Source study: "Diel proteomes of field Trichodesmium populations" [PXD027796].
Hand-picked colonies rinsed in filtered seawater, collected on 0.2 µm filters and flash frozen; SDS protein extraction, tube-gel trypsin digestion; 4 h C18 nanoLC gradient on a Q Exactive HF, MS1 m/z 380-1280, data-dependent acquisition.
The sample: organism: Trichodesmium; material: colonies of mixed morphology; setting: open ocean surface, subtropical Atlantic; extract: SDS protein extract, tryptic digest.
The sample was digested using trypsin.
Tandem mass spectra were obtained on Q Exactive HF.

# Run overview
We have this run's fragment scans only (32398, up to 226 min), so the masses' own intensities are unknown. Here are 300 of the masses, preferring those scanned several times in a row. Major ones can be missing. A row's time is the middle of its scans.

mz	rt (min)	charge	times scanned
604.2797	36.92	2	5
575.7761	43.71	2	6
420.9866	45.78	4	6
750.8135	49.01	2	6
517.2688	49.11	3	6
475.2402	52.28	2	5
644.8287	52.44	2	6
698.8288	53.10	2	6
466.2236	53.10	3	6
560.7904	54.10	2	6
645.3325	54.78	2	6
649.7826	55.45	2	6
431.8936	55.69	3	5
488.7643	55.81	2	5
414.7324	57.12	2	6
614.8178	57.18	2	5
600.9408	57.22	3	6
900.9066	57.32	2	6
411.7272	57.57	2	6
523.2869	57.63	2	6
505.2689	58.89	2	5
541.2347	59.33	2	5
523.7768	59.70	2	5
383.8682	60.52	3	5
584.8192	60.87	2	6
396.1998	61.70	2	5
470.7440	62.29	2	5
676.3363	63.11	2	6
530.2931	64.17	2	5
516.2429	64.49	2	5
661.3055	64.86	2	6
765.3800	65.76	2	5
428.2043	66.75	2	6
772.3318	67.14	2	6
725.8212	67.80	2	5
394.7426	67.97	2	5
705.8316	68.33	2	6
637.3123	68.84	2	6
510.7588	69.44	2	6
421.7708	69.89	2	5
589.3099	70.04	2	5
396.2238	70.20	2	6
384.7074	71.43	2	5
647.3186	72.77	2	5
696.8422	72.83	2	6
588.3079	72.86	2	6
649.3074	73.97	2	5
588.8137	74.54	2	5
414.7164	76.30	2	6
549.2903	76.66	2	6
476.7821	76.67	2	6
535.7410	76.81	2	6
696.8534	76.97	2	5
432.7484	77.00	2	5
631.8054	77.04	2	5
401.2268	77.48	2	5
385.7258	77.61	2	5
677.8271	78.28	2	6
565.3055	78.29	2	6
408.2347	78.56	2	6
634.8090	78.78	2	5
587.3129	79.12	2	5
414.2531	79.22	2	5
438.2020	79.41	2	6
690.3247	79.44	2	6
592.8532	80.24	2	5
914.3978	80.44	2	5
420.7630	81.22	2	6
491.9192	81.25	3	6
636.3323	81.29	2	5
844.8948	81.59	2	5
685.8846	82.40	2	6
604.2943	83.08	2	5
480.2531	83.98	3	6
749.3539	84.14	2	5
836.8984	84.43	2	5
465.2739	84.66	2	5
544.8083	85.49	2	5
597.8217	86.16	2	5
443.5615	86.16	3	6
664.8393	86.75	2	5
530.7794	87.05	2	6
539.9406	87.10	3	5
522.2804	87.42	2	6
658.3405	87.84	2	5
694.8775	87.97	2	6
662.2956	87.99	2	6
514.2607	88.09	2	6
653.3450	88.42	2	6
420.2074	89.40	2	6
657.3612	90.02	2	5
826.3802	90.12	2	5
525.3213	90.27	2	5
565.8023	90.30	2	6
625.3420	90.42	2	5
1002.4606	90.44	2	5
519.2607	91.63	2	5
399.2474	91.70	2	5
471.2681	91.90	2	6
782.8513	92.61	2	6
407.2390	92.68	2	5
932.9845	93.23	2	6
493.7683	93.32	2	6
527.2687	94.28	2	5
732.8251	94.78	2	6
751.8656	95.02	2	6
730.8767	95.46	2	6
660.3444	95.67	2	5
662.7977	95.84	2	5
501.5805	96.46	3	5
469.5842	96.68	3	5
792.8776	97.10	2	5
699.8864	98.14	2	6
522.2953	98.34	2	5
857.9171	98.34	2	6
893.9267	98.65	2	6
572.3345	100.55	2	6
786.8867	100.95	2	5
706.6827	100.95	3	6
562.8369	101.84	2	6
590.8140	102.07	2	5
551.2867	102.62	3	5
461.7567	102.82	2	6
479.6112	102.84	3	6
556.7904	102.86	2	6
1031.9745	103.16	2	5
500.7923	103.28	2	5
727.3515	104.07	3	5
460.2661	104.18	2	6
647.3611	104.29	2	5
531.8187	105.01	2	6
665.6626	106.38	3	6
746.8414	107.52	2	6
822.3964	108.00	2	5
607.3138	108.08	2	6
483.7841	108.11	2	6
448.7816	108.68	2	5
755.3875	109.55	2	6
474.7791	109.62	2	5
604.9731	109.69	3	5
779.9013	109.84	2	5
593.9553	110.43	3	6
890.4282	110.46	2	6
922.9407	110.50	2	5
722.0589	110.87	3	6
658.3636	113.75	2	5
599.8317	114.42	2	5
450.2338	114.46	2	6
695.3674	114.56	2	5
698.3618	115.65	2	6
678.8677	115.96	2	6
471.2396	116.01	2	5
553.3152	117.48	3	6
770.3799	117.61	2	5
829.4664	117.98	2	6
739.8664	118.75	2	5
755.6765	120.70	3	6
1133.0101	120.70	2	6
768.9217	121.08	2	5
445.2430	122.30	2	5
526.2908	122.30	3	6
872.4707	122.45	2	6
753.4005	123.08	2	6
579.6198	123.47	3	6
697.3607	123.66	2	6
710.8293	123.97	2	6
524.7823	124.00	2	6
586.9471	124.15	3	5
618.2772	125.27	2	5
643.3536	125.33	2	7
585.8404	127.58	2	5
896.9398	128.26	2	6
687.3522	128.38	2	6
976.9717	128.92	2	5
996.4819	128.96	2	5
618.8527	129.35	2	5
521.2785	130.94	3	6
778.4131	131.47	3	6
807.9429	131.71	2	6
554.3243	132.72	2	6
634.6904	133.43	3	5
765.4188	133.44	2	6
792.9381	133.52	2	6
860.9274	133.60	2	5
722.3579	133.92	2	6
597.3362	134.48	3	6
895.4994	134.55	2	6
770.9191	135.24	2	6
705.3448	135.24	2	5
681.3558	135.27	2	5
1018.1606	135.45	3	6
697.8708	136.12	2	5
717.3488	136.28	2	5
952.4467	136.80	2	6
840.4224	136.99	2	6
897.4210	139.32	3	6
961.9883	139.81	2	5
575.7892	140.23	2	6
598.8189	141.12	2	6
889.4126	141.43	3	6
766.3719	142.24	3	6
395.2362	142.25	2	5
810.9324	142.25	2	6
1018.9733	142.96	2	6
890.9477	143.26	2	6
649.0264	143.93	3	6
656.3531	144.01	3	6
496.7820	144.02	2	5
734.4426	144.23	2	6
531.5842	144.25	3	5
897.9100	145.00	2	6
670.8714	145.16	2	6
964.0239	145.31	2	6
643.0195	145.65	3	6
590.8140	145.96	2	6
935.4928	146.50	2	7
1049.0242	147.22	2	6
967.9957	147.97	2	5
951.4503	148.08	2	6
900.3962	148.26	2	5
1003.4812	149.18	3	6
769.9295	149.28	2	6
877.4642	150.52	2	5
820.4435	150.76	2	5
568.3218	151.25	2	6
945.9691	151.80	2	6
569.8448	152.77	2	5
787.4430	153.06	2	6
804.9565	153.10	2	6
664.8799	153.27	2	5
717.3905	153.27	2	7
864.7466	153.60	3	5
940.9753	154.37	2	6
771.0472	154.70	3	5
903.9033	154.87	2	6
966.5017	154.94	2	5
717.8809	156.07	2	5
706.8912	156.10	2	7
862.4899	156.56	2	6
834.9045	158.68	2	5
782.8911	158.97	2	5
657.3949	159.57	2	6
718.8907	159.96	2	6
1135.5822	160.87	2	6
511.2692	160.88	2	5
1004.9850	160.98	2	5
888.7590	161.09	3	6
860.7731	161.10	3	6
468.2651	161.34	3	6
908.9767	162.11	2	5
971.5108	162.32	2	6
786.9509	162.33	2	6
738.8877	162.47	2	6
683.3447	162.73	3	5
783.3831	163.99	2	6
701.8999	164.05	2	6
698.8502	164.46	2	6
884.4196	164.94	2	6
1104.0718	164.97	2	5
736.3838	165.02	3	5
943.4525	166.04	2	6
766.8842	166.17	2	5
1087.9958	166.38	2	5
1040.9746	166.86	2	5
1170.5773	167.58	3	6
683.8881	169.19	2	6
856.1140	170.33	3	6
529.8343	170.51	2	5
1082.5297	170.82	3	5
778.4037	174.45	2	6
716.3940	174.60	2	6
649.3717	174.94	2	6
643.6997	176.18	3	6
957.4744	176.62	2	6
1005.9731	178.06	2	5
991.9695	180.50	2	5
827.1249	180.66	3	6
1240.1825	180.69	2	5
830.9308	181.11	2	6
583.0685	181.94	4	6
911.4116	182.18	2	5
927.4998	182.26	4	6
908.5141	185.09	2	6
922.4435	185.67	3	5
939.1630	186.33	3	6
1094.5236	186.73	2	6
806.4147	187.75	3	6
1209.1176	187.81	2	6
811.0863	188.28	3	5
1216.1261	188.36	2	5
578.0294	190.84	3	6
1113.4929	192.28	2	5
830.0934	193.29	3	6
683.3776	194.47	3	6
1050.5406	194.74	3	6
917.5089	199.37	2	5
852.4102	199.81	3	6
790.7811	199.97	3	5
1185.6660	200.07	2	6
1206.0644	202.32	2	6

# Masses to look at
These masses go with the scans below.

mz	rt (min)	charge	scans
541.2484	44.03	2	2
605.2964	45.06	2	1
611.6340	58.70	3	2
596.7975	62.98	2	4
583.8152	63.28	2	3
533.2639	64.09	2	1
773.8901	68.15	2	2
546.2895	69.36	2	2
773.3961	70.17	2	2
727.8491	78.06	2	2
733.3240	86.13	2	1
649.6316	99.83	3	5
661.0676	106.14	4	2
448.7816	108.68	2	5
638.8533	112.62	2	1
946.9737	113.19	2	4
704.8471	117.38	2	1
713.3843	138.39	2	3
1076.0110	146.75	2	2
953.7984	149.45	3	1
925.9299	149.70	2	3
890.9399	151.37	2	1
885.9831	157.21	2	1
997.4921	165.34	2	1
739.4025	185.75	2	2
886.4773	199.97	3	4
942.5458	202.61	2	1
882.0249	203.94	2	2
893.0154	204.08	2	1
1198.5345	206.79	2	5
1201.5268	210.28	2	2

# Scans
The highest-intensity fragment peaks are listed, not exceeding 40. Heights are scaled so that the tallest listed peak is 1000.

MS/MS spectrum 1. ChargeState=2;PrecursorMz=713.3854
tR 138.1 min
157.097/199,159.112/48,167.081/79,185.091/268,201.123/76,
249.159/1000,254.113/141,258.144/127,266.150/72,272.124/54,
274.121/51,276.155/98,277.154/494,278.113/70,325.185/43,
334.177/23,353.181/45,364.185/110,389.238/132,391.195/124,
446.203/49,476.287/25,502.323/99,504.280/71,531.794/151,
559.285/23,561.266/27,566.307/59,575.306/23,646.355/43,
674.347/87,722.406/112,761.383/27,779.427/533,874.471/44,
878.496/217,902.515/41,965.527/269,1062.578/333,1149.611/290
Peptide candidates:
#1 YLSPSVGGYLIEK [very high, 99%]
Fragment ions:
157.097/199 = int(VG),159.112/48 = n/a,167.081/79 = int(SP-H2O),185.091/268 = int(SP),201.123/76 = int(LS),
249.159/1000 = a2,254.113/141 = int(SPS-H2O),258.144/127 = y2-H2O,266.150/72 = n/a,272.124/54 = int(SPS),
274.121/51 = n/a,276.155/98 = y2,277.154/494 = b2,278.113/70 = int(GGY),325.185/43 = n/a,
334.177/23 = int(GYL),353.181/45 = n/a,364.185/110 = b3,389.238/132 = y3,391.195/124 = int(GGYL),
446.203/49 = n/a,476.287/25 = n/a,502.323/99 = y4,504.280/71 = n/a,531.794/151 = y10(2+),
559.285/23 = n/a,561.266/27 = int(PSVGGY),566.307/59 = y11-H2O(2+),575.306/23 = y11(2+),646.355/43 = n/a,
674.347/87 = n/a,722.406/112 = y6,761.383/27 = b8,779.427/533 = y7,874.471/44 = n/a,
878.496/217 = y8,902.515/41 = n/a,965.527/269 = y9,1062.578/333 = y10,1149.611/290 = y11

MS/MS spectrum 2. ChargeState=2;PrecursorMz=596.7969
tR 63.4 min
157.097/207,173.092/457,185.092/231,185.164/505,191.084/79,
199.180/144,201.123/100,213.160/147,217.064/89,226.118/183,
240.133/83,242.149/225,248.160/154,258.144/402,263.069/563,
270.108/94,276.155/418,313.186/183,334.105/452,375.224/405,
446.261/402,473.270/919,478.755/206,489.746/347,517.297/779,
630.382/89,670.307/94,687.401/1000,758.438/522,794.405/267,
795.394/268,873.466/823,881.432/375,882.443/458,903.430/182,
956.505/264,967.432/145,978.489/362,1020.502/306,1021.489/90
Peptide candidates:
#1 TAM(ox)DAGIAAVEK [very high, 99%]
Fragment ions:
157.097/207 = n/a,173.092/457 = b2,185.092/231 = n/a,185.164/505 = n/a,191.084/79 = n/a,
199.180/144 = n/a,201.123/100 = n/a,213.160/147 = n/a,217.064/89 = n/a,226.118/183 = n/a,
240.133/83 = n/a,242.149/225 = int(AGI),248.160/154 = n/a,258.144/402 = y2-H2O,263.069/563 = int(M(ox)D),
270.108/94 = n/a,276.155/418 = y2,313.186/183 = int(AGIA),334.105/452 = int(AM(ox)D),375.224/405 = y3,
446.261/402 = y4,473.270/919 = n/a,478.755/206 = n/a,489.746/347 = n/a,517.297/779 = y5,
630.382/89 = y6,670.307/94 = n/a,687.401/1000 = y7,758.438/522 = y8,794.405/267 = n/a,
795.394/268 = n/a,873.466/823 = y9,881.432/375 = n/a,882.443/458 = n/a,903.430/182 = n/a,
956.505/264 = y10-CH4SO,967.432/145 = n/a,978.489/362 = n/a,1020.502/306 = y10,1021.489/90 = n/a

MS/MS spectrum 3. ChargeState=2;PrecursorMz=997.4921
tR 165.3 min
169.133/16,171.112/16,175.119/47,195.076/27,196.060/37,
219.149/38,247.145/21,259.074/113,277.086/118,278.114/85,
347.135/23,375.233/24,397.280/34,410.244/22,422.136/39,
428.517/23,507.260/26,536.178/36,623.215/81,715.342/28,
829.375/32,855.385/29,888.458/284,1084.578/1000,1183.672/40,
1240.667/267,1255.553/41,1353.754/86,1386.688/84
Peptide candidates:
#1 EM(ox)YNSLGVPVPGMVESIR [high, 90%]
Fragment ions:
169.133/16 = n/a,171.112/16 = int(LG),175.119/47 = y1,195.076/27 = n/a,196.060/37 = n/a,
219.149/38 = n/a,247.145/21 = n/a,259.074/113 = b2-H2O,277.086/118 = b2,278.114/85 = int(YN),
347.135/23 = n/a,375.233/24 = y3,397.280/34 = n/a,410.244/22 = n/a,422.136/39 = b3-H2O,
428.517/23 = n/a,507.260/26 = n/a,536.178/36 = b4-H2O,623.215/81 = b5-H2O,715.342/28 = n/a,
829.375/32 = n/a,855.385/29 = n/a,888.458/284 = y8,1084.578/1000 = y10,1183.672/40 = n/a,
1240.667/267 = y12,1255.553/41 = n/a,1353.754/86 = y13,1386.688/84 = n/a

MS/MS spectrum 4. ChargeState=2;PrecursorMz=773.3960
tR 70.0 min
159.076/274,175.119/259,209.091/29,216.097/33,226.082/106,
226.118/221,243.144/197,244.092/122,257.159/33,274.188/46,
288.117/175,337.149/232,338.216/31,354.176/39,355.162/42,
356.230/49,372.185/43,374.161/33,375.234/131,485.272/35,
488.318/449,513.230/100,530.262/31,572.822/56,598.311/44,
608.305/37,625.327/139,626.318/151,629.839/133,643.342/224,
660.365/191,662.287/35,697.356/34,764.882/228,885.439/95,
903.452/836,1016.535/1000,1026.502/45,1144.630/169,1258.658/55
Peptide candidates:
#1 SAENKLENGDITVR [very high, 99%]
Fragment ions:
159.076/274 = b2,175.119/259 = y1,209.091/29 = n/a,216.097/33 = int(EN-CO),226.082/106 = int(EN-H2O),
226.118/221 = n/a,243.144/197 = int(NK),244.092/122 = int(EN),257.159/33 = y2-NH3,274.188/46 = y2,
288.117/175 = b3,337.149/232 = n/a,338.216/31 = n/a,354.176/39 = int(ENK-H2O),355.162/42 = n/a,
356.230/49 = int(NKL),372.185/43 = int(ENK),374.161/33 = n/a,375.234/131 = y3,485.272/35 = int(ENKL),
488.318/449 = y4,513.230/100 = b5-NH3,530.262/31 = b5,572.822/56 = y10(2+),598.311/44 = n/a,
608.305/37 = n/a,625.327/139 = b6-H2O,626.318/151 = b6-NH3,629.839/133 = y11(2+),643.342/224 = b6,
660.365/191 = y6,662.287/35 = n/a,697.356/34 = n/a,764.882/228 = precursor-NH3(2+),885.439/95 = y8-H2O,
903.452/836 = y8,1016.535/1000 = y9,1026.502/45 = n/a,1144.630/169 = y10,1258.658/55 = y11

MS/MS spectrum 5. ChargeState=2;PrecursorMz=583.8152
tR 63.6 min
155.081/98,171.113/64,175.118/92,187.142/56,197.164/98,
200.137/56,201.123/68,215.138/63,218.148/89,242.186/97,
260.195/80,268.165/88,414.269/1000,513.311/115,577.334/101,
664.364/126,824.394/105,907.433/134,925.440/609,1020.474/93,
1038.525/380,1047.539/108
Peptide candidates:
#1 KLTC(cam)SYPGIK [very high, 99%]
Fragment ions:
155.081/98 = int(PG),171.113/64 = int(GI),175.118/92 = n/a,187.142/56 = int(LT-CO),197.164/98 = n/a,
200.137/56 = n/a,201.123/68 = n/a,215.138/63 = int(LT),218.148/89 = n/a,242.186/97 = b2,
260.195/80 = y2,268.165/88 = int(PGI),414.269/1000 = y4,513.311/115 = n/a,577.334/101 = y5,
664.364/126 = y6,824.394/105 = y7,907.433/134 = b8,925.440/609 = y8,1020.474/93 = n/a,
1038.525/380 = y9,1047.539/108 = n/a

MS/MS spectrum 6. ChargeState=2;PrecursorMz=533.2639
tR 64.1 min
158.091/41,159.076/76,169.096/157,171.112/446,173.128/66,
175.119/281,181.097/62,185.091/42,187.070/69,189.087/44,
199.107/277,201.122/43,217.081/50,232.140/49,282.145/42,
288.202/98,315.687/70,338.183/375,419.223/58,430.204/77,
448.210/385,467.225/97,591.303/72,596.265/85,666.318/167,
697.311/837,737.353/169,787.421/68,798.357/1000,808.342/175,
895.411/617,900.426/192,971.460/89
Peptide candidates:
#1 GIPTTEEYR [very high, 99%]
Fragment ions:
158.091/41 = y1-NH3,159.076/76 = n/a,169.096/157 = n/a,171.112/446 = b2,173.128/66 = n/a,
175.119/281 = y1,181.097/62 = int(PT-H2O),185.091/42 = n/a,187.070/69 = n/a,189.087/44 = n/a,
199.107/277 = int(PT),201.122/43 = n/a,217.081/50 = n/a,232.140/49 = n/a,282.145/42 = n/a,
288.202/98 = n/a,315.687/70 = n/a,338.183/375 = y2,419.223/58 = n/a,430.204/77 = n/a,
448.210/385 = y7(2+),467.225/97 = y3,591.303/72 = n/a,596.265/85 = y4,666.318/167 = n/a,
697.311/837 = y5,737.353/169 = n/a,787.421/68 = n/a,798.357/1000 = y6,808.342/175 = n/a,
895.411/617 = y7,900.426/192 = n/a,971.460/89 = n/a

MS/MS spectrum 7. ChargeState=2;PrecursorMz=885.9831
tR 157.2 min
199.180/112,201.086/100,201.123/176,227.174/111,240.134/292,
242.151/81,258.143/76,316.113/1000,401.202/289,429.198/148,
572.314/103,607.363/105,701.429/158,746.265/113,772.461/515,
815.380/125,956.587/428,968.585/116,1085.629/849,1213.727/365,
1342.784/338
Peptide candidates:
#1 AEDIEKEALATLVVNR [very high, 99%]
Fragment ions:
199.180/112 = n/a,201.086/100 = b2,201.123/176 = n/a,227.174/111 = n/a,240.134/292 = int(EK-H2O),
242.151/81 = n/a,258.143/76 = int(EK),316.113/1000 = b3,401.202/289 = a4,429.198/148 = b4,
572.314/103 = n/a,607.363/105 = y11(2+),701.429/158 = y6,746.265/113 = n/a,772.461/515 = y7,
815.380/125 = b7,956.587/428 = y9,968.585/116 = n/a,1085.629/849 = y10,1213.727/365 = y11,
1342.784/338 = y12

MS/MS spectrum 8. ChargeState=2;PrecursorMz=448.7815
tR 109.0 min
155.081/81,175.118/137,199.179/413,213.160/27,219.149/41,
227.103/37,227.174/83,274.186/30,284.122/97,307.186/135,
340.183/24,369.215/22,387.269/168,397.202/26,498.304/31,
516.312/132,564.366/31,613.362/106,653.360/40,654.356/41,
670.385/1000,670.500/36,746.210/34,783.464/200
Peptide candidates:
#1 LLGPELVR [moderate, 65%]
#2 IIGPIEVR [very low, 30%]
More than one sequence is compatible with the scan.
Fragment ions (top candidate):
155.081/81 = int(GP),175.118/137 = y1,199.179/413 = a2,213.160/27 = int(LV),219.149/41 = n/a,
227.103/37 = int(PE),227.174/83 = b2,274.186/30 = y2,284.122/97 = int(GPE),307.186/135 = y5(2+),
340.183/24 = int(PEL),369.215/22 = n/a,387.269/168 = y3,397.202/26 = n/a,498.304/31 = y4-H2O,
516.312/132 = y4,564.366/31 = n/a,613.362/106 = y5,653.360/40 = y6-NH3,654.356/41 = n/a,
670.385/1000 = y6,670.500/36 = n/a,746.210/34 = n/a,783.464/200 = y7

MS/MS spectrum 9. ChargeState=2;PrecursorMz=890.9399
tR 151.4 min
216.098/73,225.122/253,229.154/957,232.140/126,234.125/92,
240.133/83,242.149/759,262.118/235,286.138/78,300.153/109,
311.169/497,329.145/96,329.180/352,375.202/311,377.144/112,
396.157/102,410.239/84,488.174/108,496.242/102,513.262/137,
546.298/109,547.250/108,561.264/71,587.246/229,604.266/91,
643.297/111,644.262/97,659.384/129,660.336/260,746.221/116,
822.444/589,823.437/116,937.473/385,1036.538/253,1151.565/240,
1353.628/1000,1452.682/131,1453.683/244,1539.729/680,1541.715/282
Peptide candidates:
#1 IQSVSDDVDYLNSIGR [very high, 99%]
Fragment ions:
216.098/73 = int(QS),225.122/253 = b2-NH3,229.154/957 = n/a,232.140/126 = y2,234.125/92 = n/a,
240.133/83 = n/a,242.149/759 = b2,262.118/235 = n/a,286.138/78 = n/a,300.153/109 = n/a,
311.169/497 = b3-H2O,329.145/96 = n/a,329.180/352 = b3,375.202/311 = n/a,377.144/112 = n/a,
396.157/102 = n/a,410.239/84 = b4-H2O,488.174/108 = n/a,496.242/102 = n/a,513.262/137 = n/a,
546.298/109 = y5,547.250/108 = n/a,561.264/71 = n/a,587.246/229 = n/a,604.266/91 = n/a,
643.297/111 = n/a,644.262/97 = n/a,659.384/129 = y6,660.336/260 = n/a,746.221/116 = n/a,
822.444/589 = y7,823.437/116 = n/a,937.473/385 = y8,1036.538/253 = y9,1151.565/240 = y10,
1353.628/1000 = y12,1452.682/131 = y13,1453.683/244 = n/a,1539.729/680 = y14,1541.715/282 = n/a

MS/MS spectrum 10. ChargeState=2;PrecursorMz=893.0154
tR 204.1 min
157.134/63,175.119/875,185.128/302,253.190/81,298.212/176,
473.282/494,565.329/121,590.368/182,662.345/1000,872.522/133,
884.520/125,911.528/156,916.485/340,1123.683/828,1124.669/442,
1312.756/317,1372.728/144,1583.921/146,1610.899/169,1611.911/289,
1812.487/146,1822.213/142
Peptide candidates:
#1 IALVQDLVPVLEQVAR plus a sodium ion in place of a proton (+21.982 Da), site not determined [low, 40%]
Fragment ions:
157.134/63 = a2,175.119/875 = y1,185.128/302 = b2,253.190/81 = n/a,298.212/176 = b3,
473.282/494 = y4,565.329/121 = n/a,590.368/182 = n/a,662.345/1000 = b6,872.522/133 = n/a,
884.520/125 = n/a,911.528/156 = y8,916.485/340 = n/a,1123.683/828 = y10,1124.669/442 = n/a,
1312.756/317 = b12,1372.728/144 = n/a,1583.921/146 = n/a,1610.899/169 = b15,1611.911/289 = b15 iso1,
1812.487/146 = n/a,1822.213/142 = n/a

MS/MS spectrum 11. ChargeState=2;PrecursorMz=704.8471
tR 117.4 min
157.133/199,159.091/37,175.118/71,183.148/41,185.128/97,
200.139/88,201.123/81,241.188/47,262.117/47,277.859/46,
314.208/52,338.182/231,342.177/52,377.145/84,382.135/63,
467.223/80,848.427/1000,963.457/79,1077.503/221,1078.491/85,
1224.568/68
Peptide candidates:
#1 ALFNDPNAVEYR [very high, 99%]
Fragment ions:
157.133/199 = a2,159.091/37 = n/a,175.118/71 = y1,183.148/41 = n/a,185.128/97 = b2,
200.139/88 = n/a,201.123/81 = n/a,241.188/47 = n/a,262.117/47 = int(FN),277.859/46 = n/a,
314.208/52 = n/a,338.182/231 = y2,342.177/52 = n/a,377.145/84 = int(FND),382.135/63 = n/a,
467.223/80 = y3,848.427/1000 = y7,963.457/79 = y8,1077.503/221 = y9,1078.491/85 = n/a,
1224.568/68 = y10

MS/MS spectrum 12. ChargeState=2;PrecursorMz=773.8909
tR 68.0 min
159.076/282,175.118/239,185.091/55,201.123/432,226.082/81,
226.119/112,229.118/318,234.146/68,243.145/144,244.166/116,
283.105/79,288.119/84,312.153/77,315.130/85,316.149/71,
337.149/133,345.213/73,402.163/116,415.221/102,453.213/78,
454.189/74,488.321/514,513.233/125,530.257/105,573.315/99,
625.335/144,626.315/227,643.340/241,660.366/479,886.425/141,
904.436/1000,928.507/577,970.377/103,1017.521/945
Relative to scan 4, the neutral mass is about 0.99 Da heavier. Recurring here: that scan's b2, b3, b5, b6, y1, y4 and y6. Moved by the same mass, divided by the ion's charge: that scan's y8 to 904.436, y9 to 1017.521, y10(2+) to 573.315.
Peptide candidates:
#1 SAENKLEN(deam)GDITVR [very high, 98%]
Fragment ions:
159.076/282 = b2,175.118/239 = y1,185.091/55 = n/a,201.123/432 = int(TV),226.082/81 = n/a,
226.119/112 = n/a,229.118/318 = int(DI),234.146/68 = n/a,243.145/144 = int(NK),244.166/116 = n/a,
283.105/79 = n/a,288.119/84 = b3,312.153/77 = n/a,315.130/85 = int(AEN),316.149/71 = n/a,
337.149/133 = n/a,345.213/73 = n/a,402.163/116 = b4,415.221/102 = n/a,453.213/78 = n/a,
454.189/74 = n/a,488.321/514 = y4,513.233/125 = b5-NH3,530.257/105 = b5,573.315/99 = y10(2+),
625.335/144 = b6-H2O,626.315/227 = b6-NH3,643.340/241 = b6,660.366/479 = y6,886.425/141 = y8-H2O,
904.436/1000 = y8,928.507/577 = n/a,970.377/103 = n/a,1017.521/945 = y9

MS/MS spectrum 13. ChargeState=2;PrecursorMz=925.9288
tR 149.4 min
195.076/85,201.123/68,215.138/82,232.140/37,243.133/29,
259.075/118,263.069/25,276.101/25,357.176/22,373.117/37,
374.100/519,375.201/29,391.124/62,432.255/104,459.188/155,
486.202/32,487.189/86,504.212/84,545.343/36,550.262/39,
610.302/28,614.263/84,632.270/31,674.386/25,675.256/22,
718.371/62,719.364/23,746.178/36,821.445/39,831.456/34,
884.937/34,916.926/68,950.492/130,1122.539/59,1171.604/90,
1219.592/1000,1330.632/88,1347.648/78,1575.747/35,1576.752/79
Peptide candidates:
#1 QM(ox)DLQPGDEFEISLGR [very high, 99%]
Fragment ions:
195.076/85 = n/a,201.123/68 = int(IS),215.138/82 = int(EI-CO),232.140/37 = y2,243.133/29 = int(EI),
259.075/118 = b2-NH3,263.069/25 = int(M(ox)D),276.101/25 = b2,357.176/22 = int(DLQ),373.117/37 = b3-H2O,
374.100/519 = b3-NH3,375.201/29 = n/a,391.124/62 = b3,432.255/104 = y4,459.188/155 = n/a,
486.202/32 = b4-H2O,487.189/86 = b4-NH3,504.212/84 = b4,545.343/36 = y5,550.262/39 = n/a,
610.302/28 = y11(2+),614.263/84 = b5-H2O,632.270/31 = b5,674.386/25 = y6,675.256/22 = int(PGDEFE),
718.371/62 = n/a,719.364/23 = n/a,746.178/36 = n/a,821.445/39 = y7,831.456/34 = n/a,
884.937/34 = n/a,916.926/68 = precursor-H2O(2+),950.492/130 = y8,1122.539/59 = y10,1171.604/90 = n/a,
1219.592/1000 = y11,1330.632/88 = y12-NH3,1347.648/78 = y12,1575.747/35 = y14,1576.752/79 = n/a

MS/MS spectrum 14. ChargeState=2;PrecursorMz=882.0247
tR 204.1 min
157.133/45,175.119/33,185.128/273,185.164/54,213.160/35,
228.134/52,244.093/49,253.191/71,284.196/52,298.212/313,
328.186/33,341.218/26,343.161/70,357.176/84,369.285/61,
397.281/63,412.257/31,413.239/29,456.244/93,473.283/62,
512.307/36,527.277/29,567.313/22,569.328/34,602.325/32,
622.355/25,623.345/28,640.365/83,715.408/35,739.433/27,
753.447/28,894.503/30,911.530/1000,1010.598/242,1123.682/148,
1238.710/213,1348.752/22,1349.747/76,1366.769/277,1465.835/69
Peptide candidates:
#1 IALVQDLVPVLEQVAR [very high, 99%]
Fragment ions:
157.133/45 = a2,175.119/33 = y1,185.128/273 = b2,185.164/54 = int(LV-CO),213.160/35 = int(LV),
228.134/52 = int(VQ),244.093/49 = int(QD),253.191/71 = n/a,284.196/52 = int(ALV),298.212/313 = b3,
328.186/33 = int(DLV),341.218/26 = int(LVQ),343.161/70 = int(VQD),357.176/84 = int(QDL),369.285/61 = a4,
397.281/63 = b4,412.257/31 = int(ALVQ),413.239/29 = n/a,456.244/93 = int(LVQD),473.283/62 = y4,
512.307/36 = n/a,527.277/29 = n/a,567.313/22 = int(PVLEQ),569.328/34 = n/a,602.325/32 = y5,
622.355/25 = b6-H2O,623.345/28 = b6-NH3,640.365/83 = b6,715.408/35 = y6,739.433/27 = n/a,
753.447/28 = b7,894.503/30 = y8-NH3,911.530/1000 = y8,1010.598/242 = y9,1123.682/148 = y10,
1238.710/213 = y11,1348.752/22 = y12-H2O,1349.747/76 = y12-NH3,1366.769/277 = y12,1465.835/69 = y13

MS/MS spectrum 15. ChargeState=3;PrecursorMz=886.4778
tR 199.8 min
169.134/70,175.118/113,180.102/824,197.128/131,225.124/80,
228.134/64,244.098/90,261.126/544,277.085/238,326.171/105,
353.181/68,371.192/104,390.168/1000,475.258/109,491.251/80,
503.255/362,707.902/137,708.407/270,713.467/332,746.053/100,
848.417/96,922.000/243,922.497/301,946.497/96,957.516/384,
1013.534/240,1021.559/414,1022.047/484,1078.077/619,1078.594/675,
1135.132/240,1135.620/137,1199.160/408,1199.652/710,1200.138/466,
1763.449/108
Peptide candidates: no confident match

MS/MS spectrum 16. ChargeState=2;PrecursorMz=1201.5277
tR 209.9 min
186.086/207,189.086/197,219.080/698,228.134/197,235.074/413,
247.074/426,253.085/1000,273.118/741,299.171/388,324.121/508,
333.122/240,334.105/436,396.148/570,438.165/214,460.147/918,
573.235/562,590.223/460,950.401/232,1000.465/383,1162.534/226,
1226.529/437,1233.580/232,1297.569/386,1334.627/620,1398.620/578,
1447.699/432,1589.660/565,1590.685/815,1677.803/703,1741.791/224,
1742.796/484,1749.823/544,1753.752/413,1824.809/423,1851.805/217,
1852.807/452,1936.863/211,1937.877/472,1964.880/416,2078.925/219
Peptide candidates:
#1 DMSGQAATELTAYLDYVINAM(ox)S, carrying a sodium ion in place of a proton (+21.982 Da) at an undetermined site [high, 90%]
Fragment ions:
186.086/207 = int(GQ),189.086/197 = y2-CH4SO,219.080/698 = a2,228.134/197 = int(IN),235.074/413 = y2-H2O,
247.074/426 = b2,253.085/1000 = y2,273.118/741 = int(SGQ),299.171/388 = int(INA),324.121/508 = y3,
333.122/240 = int(NAM(ox)),334.105/436 = b3,396.148/570 = n/a,438.165/214 = y4,460.147/918 = n/a,
573.235/562 = n/a,590.223/460 = b6,950.401/232 = n/a,1000.465/383 = n/a,1162.534/226 = y10-CH4SO,
1226.529/437 = y10,1233.580/232 = y11-CH4SO,1297.569/386 = y11,1334.627/620 = y12-CH4SO,1398.620/578 = y12,
1447.699/432 = y13-CH4SO,1589.660/565 = b15,1590.685/815 = n/a,1677.803/703 = y15-CH4SO,1741.791/224 = y15,
1742.796/484 = n/a,1749.823/544 = n/a,1753.752/413 = n/a,1824.809/423 = n/a,1851.805/217 = b17,
1852.807/452 = b17 iso1,1936.863/211 = n/a,1937.877/472 = n/a,1964.880/416 = b18,2078.925/219 = b19

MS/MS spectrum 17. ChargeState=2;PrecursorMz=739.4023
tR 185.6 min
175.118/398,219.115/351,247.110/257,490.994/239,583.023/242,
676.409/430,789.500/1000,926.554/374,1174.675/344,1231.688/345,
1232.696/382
Peptide candidates:
#1 M(ox)VGFTHIFQLLR [very high, 99%]
Fragment ions:
175.118/398 = y1,219.115/351 = a2,247.110/257 = b2,490.994/239 = n/a,583.023/242 = n/a,
676.409/430 = y5,789.500/1000 = y6,926.554/374 = y7,1174.675/344 = y9,1231.688/345 = y10,
1232.696/382 = y10 iso1

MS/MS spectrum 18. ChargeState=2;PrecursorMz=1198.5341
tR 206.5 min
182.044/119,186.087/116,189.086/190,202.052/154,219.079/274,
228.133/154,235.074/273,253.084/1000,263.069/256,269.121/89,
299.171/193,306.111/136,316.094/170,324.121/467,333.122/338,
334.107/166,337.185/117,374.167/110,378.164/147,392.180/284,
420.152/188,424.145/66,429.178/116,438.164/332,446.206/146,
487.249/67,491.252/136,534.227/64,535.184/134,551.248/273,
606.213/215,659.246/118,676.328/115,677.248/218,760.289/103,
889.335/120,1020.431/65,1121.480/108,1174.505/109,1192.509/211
Relative to scan 16, the neutral mass is about 5.99 Da lighter. Shared peaks include that scan's y2, y3 and y4.
Peptide candidates:
#1 DM(ox)SGQAATELTAYLDYVINAM(ox)S [very high, 99%]
Fragment ions:
182.044/119 = n/a,186.087/116 = int(GQ),189.086/190 = y2-CH4SO,202.052/154 = n/a,219.079/274 = int(AM(ox)),
228.133/154 = int(IN),235.074/273 = a2,253.084/1000 = y2,263.069/256 = b2,269.121/89 = n/a,
299.171/193 = int(INA),306.111/136 = y3-H2O,316.094/170 = n/a,324.121/467 = y3,333.122/338 = int(NAM(ox)),
334.107/166 = n/a,337.185/117 = n/a,374.167/110 = y4-CH4SO,378.164/147 = int(DYV),392.180/284 = int(YLD),
420.152/188 = y4-H2O,424.145/66 = n/a,429.178/116 = n/a,438.164/332 = y4,446.206/146 = int(INAM(ox)),
487.249/67 = y5-CH4SO,491.252/136 = int(LDYV),534.227/64 = y5-NH3,535.184/134 = b5,551.248/273 = y5,
606.213/215 = b6,659.246/118 = b7-H2O,676.328/115 = n/a,677.248/218 = b7,760.289/103 = b8-H2O,
889.335/120 = b9-H2O,1020.431/65 = b10,1121.480/108 = b11,1174.505/109 = b12-H2O,1192.509/211 = b12

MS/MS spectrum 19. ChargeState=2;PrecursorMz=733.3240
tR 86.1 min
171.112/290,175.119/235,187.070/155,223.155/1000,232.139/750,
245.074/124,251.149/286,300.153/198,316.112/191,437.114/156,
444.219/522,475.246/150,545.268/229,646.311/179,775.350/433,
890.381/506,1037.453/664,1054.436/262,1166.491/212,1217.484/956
Peptide candidates:
#1 LGEEFDETTPDGR [very high, 99%]
Fragment ions:
171.112/290 = b2,175.119/235 = y1,187.070/155 = int(GE),223.155/1000 = n/a,232.139/750 = y2,
245.074/124 = int(DE),251.149/286 = n/a,300.153/198 = b3,316.112/191 = int(GEE),437.114/156 = n/a,
444.219/522 = y4,475.246/150 = n/a,545.268/229 = y5,646.311/179 = y6,775.350/433 = y7,
890.381/506 = y8,1037.453/664 = y9,1054.436/262 = n/a,1166.491/212 = y10,1217.484/956 = n/a

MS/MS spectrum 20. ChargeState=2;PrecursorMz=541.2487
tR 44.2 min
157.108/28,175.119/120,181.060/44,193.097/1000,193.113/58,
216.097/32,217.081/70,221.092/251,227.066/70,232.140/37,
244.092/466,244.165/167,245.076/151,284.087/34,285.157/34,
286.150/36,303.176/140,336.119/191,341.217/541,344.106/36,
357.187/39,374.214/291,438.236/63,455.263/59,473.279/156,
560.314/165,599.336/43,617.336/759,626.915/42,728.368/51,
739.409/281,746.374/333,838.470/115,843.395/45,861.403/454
Peptide candidates:
#1 GYDEGSVAAGR [very high, 99%]
Fragment ions:
157.108/28 = y1-H2O,175.119/120 = y1,181.060/44 = n/a,193.097/1000 = a2,193.113/58 = n/a,
216.097/32 = n/a,217.081/70 = int(DE-CO),221.092/251 = b2,227.066/70 = int(DE-H2O),232.140/37 = y2,
244.092/466 = n/a,244.165/167 = n/a,245.076/151 = int(DE),284.087/34 = n/a,285.157/34 = n/a,
286.150/36 = y3-NH3,303.176/140 = y3,336.119/191 = b3,341.217/541 = n/a,344.106/36 = n/a,
357.187/39 = y4-NH3,374.214/291 = y4,438.236/63 = n/a,455.263/59 = n/a,473.279/156 = y5,
560.314/165 = y6,599.336/43 = n/a,617.336/759 = y7,626.915/42 = n/a,728.368/51 = y8-H2O,
739.409/281 = n/a,746.374/333 = y8,838.470/115 = n/a,843.395/45 = y9-H2O,861.403/454 = y9

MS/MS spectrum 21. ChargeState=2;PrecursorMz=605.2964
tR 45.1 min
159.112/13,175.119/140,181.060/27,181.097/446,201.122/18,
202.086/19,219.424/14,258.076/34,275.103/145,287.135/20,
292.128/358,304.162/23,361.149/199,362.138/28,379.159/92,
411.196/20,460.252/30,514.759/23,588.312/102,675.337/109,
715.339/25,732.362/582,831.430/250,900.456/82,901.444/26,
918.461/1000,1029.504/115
Peptide candidates:
#1 YQSVGSGAGVER [very high, 99%]
Fragment ions:
159.112/13 = n/a,175.119/140 = y1,181.060/27 = n/a,181.097/446 = n/a,201.122/18 = n/a,
202.086/19 = n/a,219.424/14 = n/a,258.076/34 = n/a,275.103/145 = b2-NH3,287.135/20 = y2-NH3,
292.128/358 = b2,304.162/23 = y2,361.149/199 = b3-H2O,362.138/28 = b3-NH3,379.159/92 = b3,
411.196/20 = n/a,460.252/30 = y4,514.759/23 = y11-H2O(2+),588.312/102 = y6,675.337/109 = y7,
715.339/25 = y8-NH3,732.362/582 = y8,831.430/250 = y9,900.456/82 = y10-H2O,901.444/26 = y10-NH3,
918.461/1000 = y10,1029.504/115 = y11-NH3

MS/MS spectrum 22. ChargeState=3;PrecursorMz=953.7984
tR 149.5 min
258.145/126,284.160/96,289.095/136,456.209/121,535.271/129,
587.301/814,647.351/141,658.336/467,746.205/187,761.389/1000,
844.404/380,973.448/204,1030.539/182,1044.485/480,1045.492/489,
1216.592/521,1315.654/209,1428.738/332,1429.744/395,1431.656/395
Peptide candidates: no confident match

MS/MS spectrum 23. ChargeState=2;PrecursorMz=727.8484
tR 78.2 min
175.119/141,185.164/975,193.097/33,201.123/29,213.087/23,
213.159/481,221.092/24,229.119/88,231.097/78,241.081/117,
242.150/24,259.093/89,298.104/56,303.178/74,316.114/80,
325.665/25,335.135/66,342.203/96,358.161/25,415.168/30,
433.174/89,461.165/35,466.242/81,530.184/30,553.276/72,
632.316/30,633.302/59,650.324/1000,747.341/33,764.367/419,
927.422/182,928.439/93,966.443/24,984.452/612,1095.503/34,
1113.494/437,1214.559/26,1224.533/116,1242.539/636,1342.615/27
Peptide candidates:
#1 LVEEGYNPSYGAR [very high, 99%]
Fragment ions:
175.119/141 = y1,185.164/975 = a2,193.097/33 = int(GY-CO),201.123/29 = int(VE-CO),213.087/23 = n/a,
213.159/481 = b2,221.092/24 = int(GY),229.119/88 = int(VE),231.097/78 = int(EE-CO),241.081/117 = int(EE-H2O),
242.150/24 = n/a,259.093/89 = int(EE),298.104/56 = int(EEG-H2O),303.178/74 = y3,316.114/80 = int(EEG),
325.665/25 = y6(2+),335.135/66 = int(GYN),342.203/96 = b3,358.161/25 = int(VEE),415.168/30 = n/a,
433.174/89 = n/a,461.165/35 = n/a,466.242/81 = y4,530.184/30 = n/a,553.276/72 = y5,
632.316/30 = y6-H2O,633.302/59 = y6-NH3,650.324/1000 = y6,747.341/33 = y7-NH3,764.367/419 = y7,
927.422/182 = y8,928.439/93 = n/a,966.443/24 = y9-H2O,984.452/612 = y9,1095.503/34 = n/a,
1113.494/437 = y10,1214.559/26 = n/a,1224.533/116 = y11-H2O,1242.539/636 = y11,1342.615/27 = n/a

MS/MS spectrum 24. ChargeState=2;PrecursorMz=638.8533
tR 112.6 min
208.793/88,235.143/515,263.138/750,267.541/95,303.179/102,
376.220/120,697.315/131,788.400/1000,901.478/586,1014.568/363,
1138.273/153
Peptide candidates:
#1 VYLLGNQNLSR [high, 85%]
Fragment ions:
208.793/88 = n/a,235.143/515 = a2,263.138/750 = b2,267.541/95 = n/a,303.179/102 = n/a,
376.220/120 = b3,697.315/131 = n/a,788.400/1000 = y7,901.478/586 = y8,1014.568/363 = y9,
1138.273/153 = n/a

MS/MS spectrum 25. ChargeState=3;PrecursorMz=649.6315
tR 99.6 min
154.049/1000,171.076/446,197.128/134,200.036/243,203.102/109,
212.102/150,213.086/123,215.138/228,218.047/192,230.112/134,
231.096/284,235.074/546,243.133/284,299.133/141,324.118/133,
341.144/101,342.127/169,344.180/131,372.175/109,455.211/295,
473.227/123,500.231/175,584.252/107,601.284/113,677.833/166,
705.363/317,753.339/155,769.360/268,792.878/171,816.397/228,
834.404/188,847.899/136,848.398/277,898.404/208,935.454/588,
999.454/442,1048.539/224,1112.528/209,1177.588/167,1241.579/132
Peptide candidates:
#1 SM(ox)QTELEITEGM(ox)RFDK [very high, 99%]
Fragment ions:
154.049/1000 = n/a,171.076/446 = b2-CH4SO,197.128/134 = n/a,200.036/243 = n/a,203.102/109 = n/a,
212.102/150 = n/a,213.086/123 = n/a,215.138/228 = n/a,218.047/192 = n/a,230.112/134 = n/a,
231.096/284 = n/a,235.074/546 = b2,243.133/284 = n/a,299.133/141 = b3-CH4SO,324.118/133 = n/a,
341.144/101 = n/a,342.127/169 = n/a,344.180/131 = int(TEL),372.175/109 = int(ELE),455.211/295 = n/a,
473.227/123 = n/a,500.231/175 = y8(2+),584.252/107 = n/a,601.284/113 = n/a,677.833/166 = y11(2+),
705.363/317 = y6-CH4SO,753.339/155 = n/a,769.360/268 = y6,792.878/171 = y13(2+),816.397/228 = n/a,
834.404/188 = y7-CH4SO,847.899/136 = y14-H2O(2+),848.398/277 = y14-NH3(2+),898.404/208 = y7,935.454/588 = y8-CH4SO,
999.454/442 = y8,1048.539/224 = y9-CH4SO,1112.528/209 = y9,1177.588/167 = n/a,1241.579/132 = y10

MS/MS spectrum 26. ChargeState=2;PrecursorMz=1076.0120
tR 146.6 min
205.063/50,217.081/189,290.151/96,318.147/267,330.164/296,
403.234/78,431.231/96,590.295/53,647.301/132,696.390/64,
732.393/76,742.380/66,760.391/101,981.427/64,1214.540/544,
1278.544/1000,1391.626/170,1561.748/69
Peptide candidates:
#1 SELIM(ox)GLIPAESNEEM(ox)VEK [high, 90%]
Fragment ions:
205.063/50 = int(M(ox)G),217.081/189 = b2,290.151/96 = n/a,318.147/267 = int(IM(ox)G),330.164/296 = b3,
403.234/78 = n/a,431.231/96 = int(LIM(ox)G),590.295/53 = b5,647.301/132 = b6,696.390/64 = b7-CH4SO,
732.393/76 = a7,742.380/66 = b7-H2O,760.391/101 = b7,981.427/64 = y8,1214.540/544 = n/a,
1278.544/1000 = y11,1391.626/170 = y12,1561.748/69 = y14

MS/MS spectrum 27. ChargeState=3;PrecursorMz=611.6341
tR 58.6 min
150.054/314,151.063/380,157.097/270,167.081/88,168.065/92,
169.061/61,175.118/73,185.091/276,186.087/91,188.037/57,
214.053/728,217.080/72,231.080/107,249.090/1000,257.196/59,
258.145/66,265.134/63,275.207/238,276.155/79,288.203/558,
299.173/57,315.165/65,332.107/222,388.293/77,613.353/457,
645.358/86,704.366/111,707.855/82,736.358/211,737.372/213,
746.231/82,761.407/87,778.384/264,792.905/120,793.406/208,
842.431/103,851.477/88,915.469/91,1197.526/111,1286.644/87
Peptide candidates:
#1 TM(ox)IGQEELHNM(ox)EIKK [moderate, 70%]
#2 TM(ox)IGQEELH(ox)NMEIKK [very low, 5%]
These differ only in where the modification sits.
Fragment ions (top candidate):
150.054/314 = n/a,151.063/380 = n/a,157.097/270 = n/a,167.081/88 = n/a,168.065/92 = n/a,
169.061/61 = n/a,175.118/73 = n/a,185.091/276 = b2-CH4SO,186.087/91 = n/a,188.037/57 = n/a,
214.053/728 = n/a,217.080/72 = n/a,231.080/107 = b2-H2O,249.090/1000 = b2,257.196/59 = y2-H2O,
258.145/66 = n/a,265.134/63 = n/a,275.207/238 = y2,276.155/79 = n/a,288.203/558 = n/a,
299.173/57 = int(IGQ),315.165/65 = n/a,332.107/222 = n/a,388.293/77 = y3,613.353/457 = n/a,
645.358/86 = n/a,704.366/111 = y12-CH4SO(2+),707.855/82 = y11(2+),736.358/211 = y12(2+),737.372/213 = n/a,
746.231/82 = n/a,761.407/87 = n/a,778.384/264 = n/a,792.905/120 = y13(2+),793.406/208 = y13(2+) iso1,
842.431/103 = n/a,851.477/88 = y7-CH4SO,915.469/91 = y7,1197.526/111 = n/a,1286.644/87 = y10

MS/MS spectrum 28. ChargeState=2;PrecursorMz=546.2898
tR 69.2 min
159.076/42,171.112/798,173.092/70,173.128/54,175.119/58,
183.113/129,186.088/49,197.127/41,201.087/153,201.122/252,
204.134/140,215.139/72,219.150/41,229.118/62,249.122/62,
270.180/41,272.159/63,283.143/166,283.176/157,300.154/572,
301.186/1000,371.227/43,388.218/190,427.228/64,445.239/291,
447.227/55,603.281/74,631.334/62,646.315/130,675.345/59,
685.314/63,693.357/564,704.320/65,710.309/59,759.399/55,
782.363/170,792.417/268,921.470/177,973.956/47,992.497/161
Peptide candidates:
#1 VAEVFTGSPGK [very high, 99%]
Fragment ions:
159.076/42 = int(TG),171.112/798 = b2,173.092/70 = int(AE-CO),173.128/54 = n/a,175.119/58 = n/a,
183.113/129 = n/a,186.088/49 = n/a,197.127/41 = n/a,201.087/153 = int(AE),201.122/252 = int(EV-CO),
204.134/140 = y2,215.139/72 = n/a,219.150/41 = n/a,229.118/62 = int(EV),249.122/62 = int(FT),
270.180/41 = n/a,272.159/63 = a3,283.143/166 = n/a,283.176/157 = y3-H2O,300.154/572 = b3,
301.186/1000 = y3,371.227/43 = n/a,388.218/190 = y4,427.228/64 = y5-H2O,445.239/291 = y5,
447.227/55 = n/a,603.281/74 = n/a,631.334/62 = n/a,646.315/130 = n/a,675.345/59 = y7-H2O,
685.314/63 = n/a,693.357/564 = y7,704.320/65 = n/a,710.309/59 = n/a,759.399/55 = n/a,
782.363/170 = n/a,792.417/268 = y8,921.470/177 = y9,973.956/47 = n/a,992.497/161 = y10

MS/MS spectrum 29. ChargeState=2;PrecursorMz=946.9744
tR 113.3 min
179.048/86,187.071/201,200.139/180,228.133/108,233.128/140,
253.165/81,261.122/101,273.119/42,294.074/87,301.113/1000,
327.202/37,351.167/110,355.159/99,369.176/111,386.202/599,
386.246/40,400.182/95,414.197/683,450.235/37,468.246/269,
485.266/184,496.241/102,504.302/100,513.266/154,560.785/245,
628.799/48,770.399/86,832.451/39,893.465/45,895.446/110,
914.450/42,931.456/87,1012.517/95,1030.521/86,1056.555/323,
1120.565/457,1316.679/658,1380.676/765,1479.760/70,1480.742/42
Peptide candidates:
#1 GENIVPYPQGTSTVVGM(ox)K [high, 90%]
Fragment ions:
179.048/86 = n/a,187.071/201 = b2,200.139/180 = int(NI-CO),228.133/108 = int(NI),233.128/140 = int(PY-CO),
253.165/81 = n/a,261.122/101 = int(PY),273.119/42 = a3,294.074/87 = n/a,301.113/1000 = b3,
327.202/37 = int(NIV),351.167/110 = y3,355.159/99 = n/a,369.176/111 = n/a,386.202/599 = a4,
386.246/40 = n/a,400.182/95 = n/a,414.197/683 = b4,450.235/37 = y4,468.246/269 = n/a,
485.266/184 = n/a,496.241/102 = b5-NH3,504.302/100 = n/a,513.266/154 = b5,560.785/245 = y11(2+),
628.799/48 = n/a,770.399/86 = n/a,832.451/39 = n/a,893.465/45 = n/a,895.446/110 = y9,
914.450/42 = n/a,931.456/87 = n/a,1012.517/95 = n/a,1030.521/86 = n/a,1056.555/323 = n/a,
1120.565/457 = y11,1316.679/658 = y13-CH4SO,1380.676/765 = y13,1479.760/70 = y14,1480.742/42 = n/a

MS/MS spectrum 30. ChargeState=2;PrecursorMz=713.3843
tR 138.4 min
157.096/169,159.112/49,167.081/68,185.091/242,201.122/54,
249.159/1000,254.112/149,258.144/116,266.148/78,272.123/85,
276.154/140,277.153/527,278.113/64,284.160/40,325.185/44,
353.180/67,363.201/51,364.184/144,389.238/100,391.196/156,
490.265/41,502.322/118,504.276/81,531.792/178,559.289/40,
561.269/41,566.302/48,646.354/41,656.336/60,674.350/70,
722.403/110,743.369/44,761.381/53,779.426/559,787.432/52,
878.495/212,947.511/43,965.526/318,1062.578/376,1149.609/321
Same precursor as scan 1 and at about the same time. Shared peaks include scan 1's y4, y6, y7, y8, y9, y10, y10(2+) and y11.
Peptide candidates:
#1 YLSPSVGGYLIEK [very high, 99%]
Fragment ions:
157.096/169 = int(VG),159.112/49 = n/a,167.081/68 = int(SP-H2O),185.091/242 = int(SP),201.122/54 = int(LS),
249.159/1000 = a2,254.112/149 = int(SPS-H2O),258.144/116 = y2-H2O,266.148/78 = int(PSV-H2O),272.123/85 = int(SPS),
276.154/140 = y2,277.153/527 = b2,278.113/64 = int(GGY),284.160/40 = int(PSV),325.185/44 = n/a,
353.180/67 = n/a,363.201/51 = n/a,364.184/144 = b3,389.238/100 = y3,391.196/156 = int(GGYL),
490.265/41 = n/a,502.322/118 = y4,504.276/81 = n/a,531.792/178 = y10(2+),559.289/40 = n/a,
561.269/41 = n/a,566.302/48 = y11-H2O(2+),646.354/41 = n/a,656.336/60 = n/a,674.350/70 = n/a,
722.403/110 = y6,743.369/44 = b8-H2O,761.381/53 = b8,779.426/559 = y7,787.432/52 = n/a,
878.495/212 = y8,947.511/43 = y9-H2O,965.526/318 = y9,1062.578/376 = y10,1149.609/321 = y11

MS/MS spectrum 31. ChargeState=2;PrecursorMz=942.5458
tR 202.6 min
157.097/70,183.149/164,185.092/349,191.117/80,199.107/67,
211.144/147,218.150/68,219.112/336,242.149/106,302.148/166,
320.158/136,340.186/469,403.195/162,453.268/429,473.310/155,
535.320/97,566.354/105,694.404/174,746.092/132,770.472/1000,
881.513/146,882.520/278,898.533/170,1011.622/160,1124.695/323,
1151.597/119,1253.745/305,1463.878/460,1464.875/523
Peptide candidates:
#1 FATTPLELLQPSIAALAK [very high, 99%]
Fragment ions:
157.097/70 = int(PS-CO),183.149/164 = int(PL-CO),185.092/349 = int(PS),191.117/80 = a2,199.107/67 = int(TP),
211.144/147 = int(PL),218.150/68 = y2,219.112/336 = b2,242.149/106 = int(LQ),302.148/166 = b3-H2O,
320.158/136 = b3,340.186/469 = int(PLE),403.195/162 = b4-H2O,453.268/429 = int(PLEL),473.310/155 = y5,
535.320/97 = n/a,566.354/105 = int(PLELL),694.404/174 = n/a,746.092/132 = n/a,770.472/1000 = y8,
881.513/146 = y9-NH3,882.520/278 = n/a,898.533/170 = y9,1011.622/160 = y10,1124.695/323 = y11,
1151.597/119 = n/a,1253.745/305 = y12,1463.878/460 = y14,1464.875/523 = y14 iso1

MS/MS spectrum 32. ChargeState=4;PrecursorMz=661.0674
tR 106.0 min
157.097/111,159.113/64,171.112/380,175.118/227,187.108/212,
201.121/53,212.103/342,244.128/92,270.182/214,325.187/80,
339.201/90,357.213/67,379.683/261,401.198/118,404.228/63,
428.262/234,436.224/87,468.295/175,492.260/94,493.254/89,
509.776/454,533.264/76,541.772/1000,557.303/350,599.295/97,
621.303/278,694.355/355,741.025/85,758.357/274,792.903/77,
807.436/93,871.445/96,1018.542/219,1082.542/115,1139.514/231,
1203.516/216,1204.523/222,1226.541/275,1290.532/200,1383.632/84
Peptide candidates:
#1 LGVSPM(ox)RPEGQEFDPNLHEAVM(ox)R [very high, 99%]
Fragment ions:
157.097/111 = int(GV),159.113/64 = int(VS-CO),171.112/380 = b2,175.118/227 = y1,187.108/212 = int(VS),
201.121/53 = n/a,212.103/342 = int(PN),244.128/92 = int(GVS),270.182/214 = b3,325.187/80 = int(PNL),
339.201/90 = b4-H2O,357.213/67 = b4,379.683/261 = y6(2+),401.198/118 = int(PM(ox)R),404.228/63 = y7-CH4SO(2+),
428.262/234 = y4-CH4SO,436.224/87 = y7(2+),468.295/175 = n/a,492.260/94 = y4,493.254/89 = y8(2+),
509.776/454 = y9-CH4SO(2+),533.264/76 = y9-NH3(2+),541.772/1000 = y9(2+),557.303/350 = y5-CH4SO,599.295/97 = y10(2+),
621.303/278 = y5,694.355/355 = n/a,741.025/85 = b20(3+),758.357/274 = y6,792.903/77 = n/a,
807.436/93 = n/a,871.445/96 = y7,1018.542/219 = y9-CH4SO,1082.542/115 = y9,1139.514/231 = n/a,
1203.516/216 = n/a,1204.523/222 = n/a,1226.541/275 = n/a,1290.532/200 = n/a,1383.632/84 = n/a

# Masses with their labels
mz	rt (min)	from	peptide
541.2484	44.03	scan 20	GYDEGSVAAGR
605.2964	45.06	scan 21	YQSVGSGAGVER
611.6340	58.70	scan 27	TM(ox)IGQEELHNM(ox)EIKK (uncertain)
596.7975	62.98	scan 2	TAM(ox)DAGIAAVEK
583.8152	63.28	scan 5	KLTC(cam)SYPGIK
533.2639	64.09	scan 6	GIPTTEEYR
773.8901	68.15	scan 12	SAENKLEN(deam)GDITVR
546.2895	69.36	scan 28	VAEVFTGSPGK
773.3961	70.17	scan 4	SAENKLENGDITVR
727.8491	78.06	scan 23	LVEEGYNPSYGAR
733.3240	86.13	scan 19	LGEEFDETTPDGR
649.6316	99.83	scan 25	SM(ox)QTELEITEGM(ox)RFDK
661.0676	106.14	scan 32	LGVSPM(ox)RPEGQEFDPNLHEAVM(ox)R
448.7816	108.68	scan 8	LLGPELVR (uncertain)
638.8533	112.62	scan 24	VYLLGNQNLSR
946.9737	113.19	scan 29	GENIVPYPQGTSTVVGM(ox)K
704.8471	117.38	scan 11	ALFNDPNAVEYR
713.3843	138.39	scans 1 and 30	YLSPSVGGYLIEK
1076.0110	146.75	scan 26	SELIM(ox)GLIPAESNEEM(ox)VEK
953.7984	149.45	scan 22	unknown
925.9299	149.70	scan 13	QM(ox)DLQPGDEFEISLGR
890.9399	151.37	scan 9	IQSVSDDVDYLNSIGR
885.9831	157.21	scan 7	AEDIEKEALATLVVNR
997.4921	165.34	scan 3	EM(ox)YNSLGVPVPGMVESIR
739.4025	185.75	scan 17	M(ox)VGFTHIFQLLR
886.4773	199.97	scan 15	unknown
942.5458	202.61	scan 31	FATTPLELLQPSIAALAK
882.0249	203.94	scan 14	IALVQDLVPVLEQVAR
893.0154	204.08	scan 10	IALVQDLVPVLEQVAR, carrying a sodium ion in place of a proton (+21.982 Da) at an undetermined site (only a guess)
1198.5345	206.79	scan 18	DM(ox)SGQAATELTAYLDYVINAM(ox)S
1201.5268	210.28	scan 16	DMSGQAATELTAYLDYVINAM(ox)S + a sodium ion in place of a proton (+21.982 Da) (site open)